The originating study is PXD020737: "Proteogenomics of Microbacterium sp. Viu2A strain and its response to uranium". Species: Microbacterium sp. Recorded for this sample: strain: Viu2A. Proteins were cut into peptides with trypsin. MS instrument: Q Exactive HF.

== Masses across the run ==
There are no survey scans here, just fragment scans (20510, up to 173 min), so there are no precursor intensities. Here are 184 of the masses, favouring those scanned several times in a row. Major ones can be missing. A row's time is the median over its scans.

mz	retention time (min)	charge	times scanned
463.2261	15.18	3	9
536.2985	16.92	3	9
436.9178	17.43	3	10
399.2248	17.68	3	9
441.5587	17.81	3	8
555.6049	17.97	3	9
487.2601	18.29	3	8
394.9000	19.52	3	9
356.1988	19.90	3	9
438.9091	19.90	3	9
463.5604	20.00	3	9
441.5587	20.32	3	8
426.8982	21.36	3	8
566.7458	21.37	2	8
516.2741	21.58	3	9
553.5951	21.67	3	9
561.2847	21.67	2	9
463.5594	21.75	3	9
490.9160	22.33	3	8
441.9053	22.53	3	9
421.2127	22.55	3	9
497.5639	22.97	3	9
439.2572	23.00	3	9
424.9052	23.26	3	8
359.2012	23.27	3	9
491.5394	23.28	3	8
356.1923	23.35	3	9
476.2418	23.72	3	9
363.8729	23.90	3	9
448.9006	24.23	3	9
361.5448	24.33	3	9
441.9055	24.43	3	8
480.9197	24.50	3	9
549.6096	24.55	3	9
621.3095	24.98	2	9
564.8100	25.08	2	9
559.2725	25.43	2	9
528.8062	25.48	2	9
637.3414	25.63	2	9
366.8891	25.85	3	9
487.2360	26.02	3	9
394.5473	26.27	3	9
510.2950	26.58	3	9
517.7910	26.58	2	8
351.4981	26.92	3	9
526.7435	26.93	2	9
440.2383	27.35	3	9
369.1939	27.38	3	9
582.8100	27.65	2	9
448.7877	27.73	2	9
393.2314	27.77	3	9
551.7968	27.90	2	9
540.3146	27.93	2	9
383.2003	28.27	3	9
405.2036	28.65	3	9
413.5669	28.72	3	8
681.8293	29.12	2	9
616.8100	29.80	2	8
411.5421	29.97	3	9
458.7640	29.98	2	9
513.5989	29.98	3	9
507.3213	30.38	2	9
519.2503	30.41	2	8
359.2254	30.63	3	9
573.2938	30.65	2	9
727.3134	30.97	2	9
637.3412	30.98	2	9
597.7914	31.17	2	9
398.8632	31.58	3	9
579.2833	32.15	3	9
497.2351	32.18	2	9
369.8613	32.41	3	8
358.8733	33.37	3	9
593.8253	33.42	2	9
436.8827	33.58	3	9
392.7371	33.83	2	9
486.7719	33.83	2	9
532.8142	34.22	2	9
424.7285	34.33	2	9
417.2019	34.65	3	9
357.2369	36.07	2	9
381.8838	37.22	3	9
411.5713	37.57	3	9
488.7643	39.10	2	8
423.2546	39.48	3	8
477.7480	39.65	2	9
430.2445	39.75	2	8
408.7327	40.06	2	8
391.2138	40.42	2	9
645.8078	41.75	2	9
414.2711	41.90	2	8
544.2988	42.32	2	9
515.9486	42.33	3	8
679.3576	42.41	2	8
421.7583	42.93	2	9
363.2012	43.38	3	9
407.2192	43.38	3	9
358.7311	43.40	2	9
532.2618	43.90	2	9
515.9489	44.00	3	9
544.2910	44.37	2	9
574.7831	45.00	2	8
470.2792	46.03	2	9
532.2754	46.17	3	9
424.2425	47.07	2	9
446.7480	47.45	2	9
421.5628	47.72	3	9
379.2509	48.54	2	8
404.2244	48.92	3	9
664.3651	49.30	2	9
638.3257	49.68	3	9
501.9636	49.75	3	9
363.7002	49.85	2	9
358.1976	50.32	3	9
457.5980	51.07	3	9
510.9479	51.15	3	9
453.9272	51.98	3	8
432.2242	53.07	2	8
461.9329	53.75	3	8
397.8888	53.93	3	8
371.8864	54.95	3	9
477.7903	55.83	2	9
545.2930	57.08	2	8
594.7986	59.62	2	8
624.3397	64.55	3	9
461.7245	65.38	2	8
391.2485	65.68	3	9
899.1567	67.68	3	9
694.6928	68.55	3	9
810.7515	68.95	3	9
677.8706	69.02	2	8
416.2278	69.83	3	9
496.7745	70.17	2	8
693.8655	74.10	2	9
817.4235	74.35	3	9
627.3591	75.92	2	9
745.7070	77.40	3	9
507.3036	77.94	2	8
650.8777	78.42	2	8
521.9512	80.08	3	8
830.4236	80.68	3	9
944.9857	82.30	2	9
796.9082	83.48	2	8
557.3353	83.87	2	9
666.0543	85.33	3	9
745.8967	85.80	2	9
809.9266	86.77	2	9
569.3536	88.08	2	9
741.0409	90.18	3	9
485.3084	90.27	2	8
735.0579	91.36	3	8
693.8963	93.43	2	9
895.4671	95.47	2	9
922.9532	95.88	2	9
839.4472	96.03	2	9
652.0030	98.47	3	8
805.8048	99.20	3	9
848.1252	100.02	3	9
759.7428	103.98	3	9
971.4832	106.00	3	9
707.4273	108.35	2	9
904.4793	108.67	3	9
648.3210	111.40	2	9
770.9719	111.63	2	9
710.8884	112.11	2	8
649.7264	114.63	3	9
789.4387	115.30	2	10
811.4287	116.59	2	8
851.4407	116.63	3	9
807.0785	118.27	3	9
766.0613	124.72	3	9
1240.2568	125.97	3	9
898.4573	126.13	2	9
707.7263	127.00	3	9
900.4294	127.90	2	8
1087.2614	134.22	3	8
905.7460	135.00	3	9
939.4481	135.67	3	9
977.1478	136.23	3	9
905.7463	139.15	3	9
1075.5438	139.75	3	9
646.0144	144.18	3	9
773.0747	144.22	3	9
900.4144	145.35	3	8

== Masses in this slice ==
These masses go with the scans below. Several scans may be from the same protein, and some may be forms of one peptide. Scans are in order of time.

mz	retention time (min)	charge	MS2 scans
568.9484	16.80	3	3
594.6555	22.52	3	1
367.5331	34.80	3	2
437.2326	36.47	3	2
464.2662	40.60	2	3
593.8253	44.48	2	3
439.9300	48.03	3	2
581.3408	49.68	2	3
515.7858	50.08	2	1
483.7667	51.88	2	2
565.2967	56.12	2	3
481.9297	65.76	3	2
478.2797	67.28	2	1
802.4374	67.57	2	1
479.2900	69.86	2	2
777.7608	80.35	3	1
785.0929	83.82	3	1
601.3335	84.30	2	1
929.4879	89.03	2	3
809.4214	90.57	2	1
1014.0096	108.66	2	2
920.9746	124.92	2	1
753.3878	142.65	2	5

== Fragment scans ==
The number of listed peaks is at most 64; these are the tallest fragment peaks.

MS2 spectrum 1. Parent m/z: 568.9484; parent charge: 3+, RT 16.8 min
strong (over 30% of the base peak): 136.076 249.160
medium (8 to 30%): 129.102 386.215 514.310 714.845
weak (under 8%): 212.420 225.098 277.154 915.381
Ions assigned: [(136.076, "imm Y"), (249.160, "a2"), (277.154, "b2"), (386.215, "y4"), (514.310, "y5"), (714.845, "y14^2+")]
Likeliest peptide: YLASRPSGDEDKPGRG
Estimated probability: 60%
Source protein: PAC2 family protein (PWF71_07655, A0AAJ6AQP2, Microbacterium maritypicum), if the peptide is right

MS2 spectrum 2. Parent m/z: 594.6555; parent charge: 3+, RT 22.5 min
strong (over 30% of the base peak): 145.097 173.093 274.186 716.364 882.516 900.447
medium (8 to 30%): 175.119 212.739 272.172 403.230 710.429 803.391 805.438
Ions assigned: [(145.097, "a2"), (173.093, "b2"), (175.119, "y1"), (274.186, "y2"), (403.230, "y3"), (710.429, "int(PLRSQK)"), (716.364, "y6"), (803.391, "y7"), (805.438, "y14^2+"), (882.516, "b8"), (900.447, "y8")]
Likeliest peptide: TAPLRSQKPSPTDEVR
Estimated probability: 90%
Source protein: Phosphoenolpyruvate carboxylase (ppc, A0A4Y4BB56, Microbacterium maritypicum)

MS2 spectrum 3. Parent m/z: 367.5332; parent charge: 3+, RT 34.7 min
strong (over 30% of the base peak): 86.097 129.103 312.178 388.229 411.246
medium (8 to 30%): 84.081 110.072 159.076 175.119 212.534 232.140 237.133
Ions assigned: [(86.097, "imm L/I"), (110.072, "imm H"), (175.119, "y1"), (232.140, "y2"), (237.133, "b2"), (388.229, "y4")]
Likeliest peptide: VHLYEAGVGR
Estimated probability: 90%
Source protein: Hemagglutinin (PWF71_10790, A0AAJ5SJY6, Microbacterium maritypicum)

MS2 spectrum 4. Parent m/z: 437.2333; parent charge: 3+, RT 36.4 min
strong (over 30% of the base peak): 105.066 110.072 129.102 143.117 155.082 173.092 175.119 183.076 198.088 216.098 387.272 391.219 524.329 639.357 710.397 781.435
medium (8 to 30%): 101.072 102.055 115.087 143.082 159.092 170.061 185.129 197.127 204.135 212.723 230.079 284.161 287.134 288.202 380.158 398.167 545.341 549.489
Ions assigned: [(101.072, "imm Q"), (102.055, "a1"), (110.072, "imm H"), (115.087, "int(AA-CO)"), (143.082, "int(AA)"), (173.092, "a2"), (175.119, "y1"), (183.076, "b2-H2O"), (185.129, "int(IA)"), (198.088, "int(SQ-H2O)"), (216.098, "int(SQ)"), (287.134, "int(ASQ)"), (288.202, "y2"), (387.272, "y3"), (391.219, "y7^2+"), (398.167, "b4-H2O"), (524.329, "y4"), (639.357, "y5"), (710.397, "y6"), (781.435, "y7")]
Likeliest peptide: EASQIAADHVLR
Estimated probability: 99%
Source protein: Phosphoenolpyruvate carboxylase (ppc, A0A4Y4BB56, Microbacterium maritypicum)

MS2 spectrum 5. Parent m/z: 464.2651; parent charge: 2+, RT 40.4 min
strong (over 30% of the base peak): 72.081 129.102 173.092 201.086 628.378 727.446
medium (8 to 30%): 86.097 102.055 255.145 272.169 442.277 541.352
Ions assigned: [(72.081, "imm V"), (102.055, "imm E"), (173.092, "a2"), (201.086, "b2"), (255.145, "y2-NH3"), (272.169, "y2"), (442.277, "y4"), (541.352, "y5"), (628.378, "y6"), (727.446, "y7")]
Likeliest peptide: AEVSVAVPR
Estimated probability: 99%
Source protein: DUF4097 domain-containing protein (F6W70_11815, A0AAD3X0Q0, Microbacterium maritypicum)

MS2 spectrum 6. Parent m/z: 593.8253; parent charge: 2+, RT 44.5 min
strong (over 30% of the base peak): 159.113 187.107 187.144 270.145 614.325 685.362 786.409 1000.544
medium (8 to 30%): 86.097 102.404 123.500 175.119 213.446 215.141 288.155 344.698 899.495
Ions assigned: [(86.097, "imm L/I"), (159.113, "a2"), (175.119, "y1"), (187.107, "b2"), (270.145, "b3-H2O"), (288.155, "b3"), (614.325, "y5"), (685.362, "y6"), (786.409, "y7"), (899.495, "y8"), (1000.544, "y9")]
Likeliest peptide: SVTITAPVQDR
Estimated probability: 99%
Source protein: Hemagglutinin (PWF71_10790, A0AAJ5SJY6, Microbacterium maritypicum)

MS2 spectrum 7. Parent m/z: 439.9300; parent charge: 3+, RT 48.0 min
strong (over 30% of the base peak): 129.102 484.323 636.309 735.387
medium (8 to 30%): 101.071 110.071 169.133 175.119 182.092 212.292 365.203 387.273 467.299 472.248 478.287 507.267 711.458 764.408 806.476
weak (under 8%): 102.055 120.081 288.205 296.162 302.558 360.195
Ions assigned: [(102.055, "imm E"), (110.071, "imm H"), (175.119, "y1"), (288.205, "y2"), (365.203, "b3"), (387.273, "y3"), (467.299, "y4-NH3"), (478.287, "b4"), (484.323, "y4"), (711.458, "y7"), (735.387, "b7")]
Likeliest peptide: RHAIEAGVPVLR
Estimated probability: 99%
Source protein: Pyruvate carboxylase (MLI01_11040, A0A4Y4B617, Microbacterium maritypicum)

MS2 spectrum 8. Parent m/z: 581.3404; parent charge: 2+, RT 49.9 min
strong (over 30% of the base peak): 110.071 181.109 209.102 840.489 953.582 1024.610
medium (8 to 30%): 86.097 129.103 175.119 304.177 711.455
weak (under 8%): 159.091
Relative to scan 7, the neutral mass is about 156.10 Da lighter. Shared peaks include that scan's y1 and y7. Moved by the same mass: that scan's b3 to 209.102 (b2 here).
Ions assigned: [(86.097, "imm L/I"), (110.071, "imm H"), (175.119, "y1"), (181.109, "a2"), (209.102, "b2"), (304.177, "b3-H2O"), (711.455, "y7"), (840.489, "y8"), (953.582, "y9"), (1024.610, "y10")]
Likeliest peptide: HAIEAGVPVLR
Estimated probability: 99%
Source protein: Pyruvate carboxylase (MLI01_11040, A0A4Y4B617, Microbacterium maritypicum)

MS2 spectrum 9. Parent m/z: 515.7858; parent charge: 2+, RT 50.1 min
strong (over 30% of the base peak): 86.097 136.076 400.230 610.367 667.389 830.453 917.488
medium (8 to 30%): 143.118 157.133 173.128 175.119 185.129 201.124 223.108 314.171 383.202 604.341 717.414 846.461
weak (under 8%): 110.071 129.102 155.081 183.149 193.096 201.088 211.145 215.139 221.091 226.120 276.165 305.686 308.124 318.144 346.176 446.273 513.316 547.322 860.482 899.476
Ions assigned: [(86.097, "imm L/I"), (136.076, "imm Y"), (155.081, "int(GP)"), (173.128, "a2"), (175.119, "y1"), (183.149, "int(PL-CO)"), (193.096, "int(YG-CO)"), (201.124, "b2"), (211.145, "int(PL)"), (221.091, "int(YG)"), (226.120, "int(PQ)"), (305.686, "y5^2+"), (308.124, "int(SYG)"), (318.144, "int(YGP)"), (346.176, "b3-H2O"), (383.202, "y3-NH3"), (400.230, "y3"), (513.316, "y4"), (610.367, "y5"), (667.389, "y6"), (830.453, "y7"), (899.476, "y8-H2O"), (917.488, "y8")]
Likeliest peptide: ISYGPLPQR
Estimated probability: 99%
Source protein: Isocitrate lyase/phosphoenolpyruvate mutase family protein (PWF71_09870, A0AAJ5SH37, Microbacterium maritypicum)

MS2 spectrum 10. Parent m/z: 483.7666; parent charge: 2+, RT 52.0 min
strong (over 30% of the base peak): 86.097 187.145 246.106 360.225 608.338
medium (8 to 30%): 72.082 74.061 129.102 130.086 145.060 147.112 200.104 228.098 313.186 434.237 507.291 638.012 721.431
Ions assigned: [(72.082, "imm V"), (74.061, "imm T"), (86.097, "imm L/I"), (129.102, "y1-H2O"), (130.086, "y1-NH3"), (145.060, "b2"), (147.112, "y1"), (228.098, "b3-H2O"), (246.106, "b3"), (360.225, "y3"), (507.291, "y4"), (608.338, "y5")]
Likeliest peptide: SGTLTFNVK
Estimated probability: 99%
Source protein: EfeM/EfeO family lipoprotein (NMQ05_10435, A0ACD4B1M9, Microbacterium maritypicum)

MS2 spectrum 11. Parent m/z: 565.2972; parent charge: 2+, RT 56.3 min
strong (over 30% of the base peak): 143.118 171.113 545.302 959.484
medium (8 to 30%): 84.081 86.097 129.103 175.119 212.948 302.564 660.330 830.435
Ions assigned: [(86.097, "imm L/I"), (143.118, "a2"), (171.113, "b2"), (175.119, "y1"), (545.302, "y5"), (660.330, "y6"), (830.435, "y8"), (959.484, "y9")]
Likeliest peptide: AVEGLDAAIDR
Estimated probability: 99%
Source protein: Methylisocitrate lyase (prpB, A0AAD3ZYM9, Microbacterium maritypicum)

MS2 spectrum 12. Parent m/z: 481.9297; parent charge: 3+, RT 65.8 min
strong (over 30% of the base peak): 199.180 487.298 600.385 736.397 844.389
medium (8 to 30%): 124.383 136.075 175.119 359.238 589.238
Ions assigned: [(175.119, "y1"), (359.238, "y3"), (487.298, "y4"), (589.238, "b5"), (600.385, "y5"), (844.389, "b8")]
Likeliest peptide: MGRDEIAALQLAR
Estimated probability: 90%
Source protein: Phenylacetate-coenzyme A ligase (MLI01_12730, A0A4Y4B3Q9, Microbacterium maritypicum)

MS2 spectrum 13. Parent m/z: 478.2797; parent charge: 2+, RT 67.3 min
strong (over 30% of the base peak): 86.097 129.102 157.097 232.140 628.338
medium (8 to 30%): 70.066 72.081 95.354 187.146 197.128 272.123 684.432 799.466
Ions assigned: [(70.066, "imm P"), (72.081, "imm V"), (86.097, "imm L/I"), (129.102, "a2"), (157.097, "b2"), (197.128, "int(PV)"), (272.123, "b3"), (684.432, "y6"), (799.466, "y7")]
Likeliest peptide: GVDPVDIIK
Estimated probability: 85%
Source protein: 2-oxoisovalerate dehydrogenase subunit alpha (F6W70_00380, A0AAD3X2B7, Microbacterium maritypicum)

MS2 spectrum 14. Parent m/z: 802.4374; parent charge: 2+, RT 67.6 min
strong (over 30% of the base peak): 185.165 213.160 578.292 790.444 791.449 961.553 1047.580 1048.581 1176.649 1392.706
Ions assigned: [(185.165, "a2"), (213.160, "b2"), (578.292, "y5"), (790.444, "y7"), (1047.580, "y10")]
Likeliest peptide: VLTDGASGILVSQTSR
Estimated probability: 90%
Source protein: Sugar phosphate nucleotidyltransferase (NMQ05_06225, A0ACD4B9V6, Microbacterium maritypicum)

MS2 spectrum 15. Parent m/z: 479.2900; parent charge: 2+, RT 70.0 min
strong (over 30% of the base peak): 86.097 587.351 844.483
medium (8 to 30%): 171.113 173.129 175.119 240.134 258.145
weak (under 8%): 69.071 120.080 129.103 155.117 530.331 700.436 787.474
Ions assigned: [(86.097, "imm L/I"), (171.113, "b2"), (175.119, "y1"), (240.134, "b3-H2O"), (258.145, "b3"), (530.331, "y4"), (587.351, "y5"), (700.436, "y6"), (787.474, "y7"), (844.483, "y8")]
Likeliest peptide: IGSLGLLER
Estimated probability: 99%
Source protein: Hydantoinase/oxoprolinase family protein (NMQ05_01575, A0ACD4B727, Microbacterium maritypicum)

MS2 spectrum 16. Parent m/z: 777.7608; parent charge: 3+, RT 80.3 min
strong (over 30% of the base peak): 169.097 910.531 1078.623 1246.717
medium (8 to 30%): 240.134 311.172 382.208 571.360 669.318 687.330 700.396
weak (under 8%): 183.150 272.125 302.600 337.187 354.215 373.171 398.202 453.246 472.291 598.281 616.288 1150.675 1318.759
Ions assigned: no ion series assigned
Likeliest peptide: not identified

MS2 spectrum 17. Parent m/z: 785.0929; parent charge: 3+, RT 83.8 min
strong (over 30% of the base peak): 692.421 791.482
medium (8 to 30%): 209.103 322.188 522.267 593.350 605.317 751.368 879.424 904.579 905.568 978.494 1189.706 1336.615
Ions assigned: [(209.103, "b2"), (322.188, "b3"), (522.267, "b5"), (593.350, "y5"), (692.421, "y6"), (751.368, "b7"), (791.482, "y7"), (879.424, "b8"), (904.579, "y8"), (978.494, "b9"), (1189.706, "y11"), (1336.615, "b13")]
Likeliest peptide: HAIAETQQVDAGDLLVVIRPAH
Estimated probability: 99%
Source protein: Pyruvate carboxylase (MLI01_11040, A0A4Y4B617, Microbacterium maritypicum)

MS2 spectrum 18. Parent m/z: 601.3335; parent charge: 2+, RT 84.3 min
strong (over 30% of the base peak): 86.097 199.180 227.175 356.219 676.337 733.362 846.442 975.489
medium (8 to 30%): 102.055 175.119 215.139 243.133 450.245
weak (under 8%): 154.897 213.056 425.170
Ions assigned: [(86.097, "imm L/I"), (102.055, "imm E"), (175.119, "y1"), (199.180, "a2"), (215.139, "int(LE-CO)"), (227.175, "b2"), (243.133, "int(LE)"), (356.219, "b3"), (450.245, "y4"), (676.337, "y6"), (733.362, "y7"), (846.442, "y8"), (975.489, "y9")]
Likeliest peptide: LLELGPEGFAR
Estimated probability: 99%
Source protein: Pyruvate carboxylase (MLI01_11040, A0A4Y4B617, Microbacterium maritypicum)

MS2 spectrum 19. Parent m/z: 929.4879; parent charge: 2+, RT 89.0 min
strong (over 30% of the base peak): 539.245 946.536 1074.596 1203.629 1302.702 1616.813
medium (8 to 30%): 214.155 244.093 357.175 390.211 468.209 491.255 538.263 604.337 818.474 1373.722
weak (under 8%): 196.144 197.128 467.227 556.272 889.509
Ions assigned: [(214.155, "a2"), (244.093, "int(DQ)"), (357.175, "b3"), (390.211, "y4"), (467.227, "b4-H2O"), (468.209, "b4-NH3"), (491.255, "y5"), (538.263, "b5-H2O"), (539.245, "b5-NH3"), (556.272, "b5"), (604.337, "y6"), (818.474, "y8"), (889.509, "y9"), (946.536, "y10"), (1074.596, "y11"), (1203.629, "y12"), (1302.702, "y13"), (1373.722, "y14"), (1616.813, "y16")]
Likeliest peptide: QIDQAVEQGATLLTGGTR
Estimated probability: 99%
Source protein: Succinate-semialdehyde dehydrogenase (MLI01_04300, A0A4Y4B152, Microbacterium maritypicum)

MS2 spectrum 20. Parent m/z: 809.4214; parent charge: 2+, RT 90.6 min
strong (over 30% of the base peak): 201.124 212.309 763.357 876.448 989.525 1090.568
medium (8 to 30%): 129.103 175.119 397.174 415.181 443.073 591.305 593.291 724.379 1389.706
Ions assigned: [(175.119, "y1"), (201.124, "a2"), (397.174, "b4-H2O"), (415.181, "b4"), (591.305, "y5"), (724.379, "b7-H2O"), (763.357, "y7"), (876.448, "y8"), (989.525, "y9"), (1090.568, "y10"), (1389.706, "y13")]
Likeliest peptide: EVADLTILGDESSIR
Estimated probability: 99%
Source protein: Phosphate acetyltransferase (F6W70_03485, A0AAD3X389, Microbacterium maritypicum)

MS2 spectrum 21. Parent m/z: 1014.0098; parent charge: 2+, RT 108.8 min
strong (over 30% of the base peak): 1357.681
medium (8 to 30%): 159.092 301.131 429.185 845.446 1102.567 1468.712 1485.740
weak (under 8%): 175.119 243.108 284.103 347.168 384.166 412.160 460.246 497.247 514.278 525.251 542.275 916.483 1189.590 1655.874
Ions assigned: [(159.092, "imm W"), (175.119, "y1"), (243.108, "int(NAG)"), (284.103, "b2-NH3"), (301.131, "b2"), (347.168, "y3"), (412.160, "b4-NH3"), (429.185, "b4"), (460.246, "y4"), (514.278, "a5"), (525.251, "b5-NH3"), (542.275, "b5"), (845.446, "y8"), (916.483, "y9"), (1102.567, "y10"), (1189.590, "y11"), (1357.681, "y13"), (1468.712, "y14-NH3"), (1485.740, "y14"), (1655.874, "y16")]
Likeliest peptide: WNAGIQPASWAANSLLGDR
Estimated probability: 99%
Source protein: DUF5684 domain-containing protein (PWF71_09980, A0AAJ5SHP4, Microbacterium maritypicum)

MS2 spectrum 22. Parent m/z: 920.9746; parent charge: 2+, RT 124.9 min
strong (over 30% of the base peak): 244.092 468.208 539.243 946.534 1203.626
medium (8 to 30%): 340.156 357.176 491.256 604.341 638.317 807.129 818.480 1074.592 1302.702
Against scan 19, the neutral mass is about 17.03 Da lighter. Shared peaks include scan 19's y5, y6, y8, y10, y11, y12 and y13. Moved by the same mass: that scan's b3 to 340.156, b5 to 539.243.
Ions assigned: [(244.092, "int(DQ)"), (340.156, "b3"), (357.176, "int(IDQ)"), (468.208, "b4"), (491.256, "y5"), (539.243, "b5"), (604.341, "y6"), (638.317, "b6"), (818.480, "y8"), (946.534, "y10"), (1074.592, "y11"), (1203.626, "y12"), (1302.702, "y13")]
Likeliest peptide: (-17.03)-QIDQAVEQGATLLTGGTR
Estimated probability: 99%
Source protein: Succinate-semialdehyde dehydrogenase (MLI01_04300, A0A4Y4B152, Microbacterium maritypicum)

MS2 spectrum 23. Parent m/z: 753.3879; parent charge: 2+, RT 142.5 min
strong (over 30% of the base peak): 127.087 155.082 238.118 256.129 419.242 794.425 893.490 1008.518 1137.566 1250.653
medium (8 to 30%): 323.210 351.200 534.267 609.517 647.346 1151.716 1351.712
Ions assigned: [(127.087, "a2"), (155.082, "b2"), (238.118, "b3-H2O"), (256.129, "b3"), (351.200, "b4-H2O"), (419.242, "y3"), (534.267, "y4"), (647.346, "y5"), (794.425, "y6"), (893.490, "y7"), (1008.518, "y8"), (1137.566, "y9"), (1250.653, "y10"), (1351.712, "y11")]
Likeliest peptide: GPTLEDVFIDLMR
Estimated probability: 99%
Source protein: ATP-binding cassette domain-containing protein (PWF71_15430, A0AAJ6AMQ3, Microbacterium maritypicum)

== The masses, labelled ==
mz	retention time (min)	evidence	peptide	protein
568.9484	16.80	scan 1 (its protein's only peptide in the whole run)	YLASRPSGDEDKPGRG (uncertain)	PAC2 family protein (A0AAJ6AQP2), if the peptide is right (rests on one peptide)
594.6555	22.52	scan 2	TAPLRSQKPSPTDEVR	ppc
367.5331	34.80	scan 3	VHLYEAGVGR	Hemagglutinin (A0AAJ5SJY6)
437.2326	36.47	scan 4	EASQIAADHVLR	ppc
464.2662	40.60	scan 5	AEVSVAVPR	DUF4097 domain-containing protein (A0AAD3X0Q0)
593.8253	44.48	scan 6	SVTITAPVQDR	Hemagglutinin (A0AAJ5SJY6)
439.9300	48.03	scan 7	RHAIEAGVPVLR	Pyruvate carboxylase (A0A4Y4B617)
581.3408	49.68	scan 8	HAIEAGVPVLR	Pyruvate carboxylase (A0A4Y4B617)
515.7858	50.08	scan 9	ISYGPLPQR	Isocitrate lyase/phosphoenolpyruvate mutase family protein (A0AAJ5SH37)
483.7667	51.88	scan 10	SGTLTFNVK	EfeM/EfeO family lipoprotein (A0ACD4B1M9)
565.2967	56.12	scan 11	AVEGLDAAIDR	prpB
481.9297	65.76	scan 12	MGRDEIAALQLAR	Phenylacetate-coenzyme A ligase (A0A4Y4B3Q9)
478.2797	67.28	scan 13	GVDPVDIIK	2-oxoisovalerate dehydrogenase subunit alpha (A0AAD3X2B7)
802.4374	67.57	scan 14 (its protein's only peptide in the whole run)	VLTDGASGILVSQTSR	Sugar phosphate nucleotidyltransferase (A0ACD4B9V6) (rests on one peptide)
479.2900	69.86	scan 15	IGSLGLLER	Hydantoinase/oxoprolinase family protein (A0ACD4B727)
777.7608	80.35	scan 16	unassigned	-
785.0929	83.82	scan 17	HAIAETQQVDAGDLLVVIRPAH	Pyruvate carboxylase (A0A4Y4B617)
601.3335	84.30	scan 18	LLELGPEGFAR	Pyruvate carboxylase (A0A4Y4B617)
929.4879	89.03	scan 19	QIDQAVEQGATLLTGGTR	Succinate-semialdehyde dehydrogenase (A0A4Y4B152)
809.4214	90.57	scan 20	EVADLTILGDESSIR	Phosphate acetyltransferase (A0AAD3X389)
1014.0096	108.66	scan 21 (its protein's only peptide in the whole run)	WNAGIQPASWAANSLLGDR	DUF5684 domain-containing protein (A0AAJ5SHP4) (rests on one peptide)
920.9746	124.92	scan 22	(-17.03)-QIDQAVEQGATLLTGGTR	Succinate-semialdehyde dehydrogenase (A0A4Y4B152)
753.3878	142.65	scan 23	GPTLEDVFIDLMR	ATP-binding cassette domain-containing protein (A0AAJ6AMQ3)

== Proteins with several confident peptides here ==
- Scans 2 and 4: 2 peptides of Phosphoenolpyruvate carboxylase (ppc, A0A4Y4BB56, Microbacterium maritypicum). These scans cover residues 217-232 and 296-307 of its 897 residues.
- Scans 3 and 6: 2 peptides of Hemagglutinin (PWF71_10790, A0AAJ5SJY6, Microbacterium maritypicum). These scans cover residues 539-548 and 824-834 of its 938 residues.
- Scans 7, 8, 17 and 18: 4 peptides of Pyruvate carboxylase (MLI01_11040, A0A4Y4B617, Microbacterium maritypicum). These scans cover residues 122-133, 511-521 and 1114-1135 of its 1135 residues.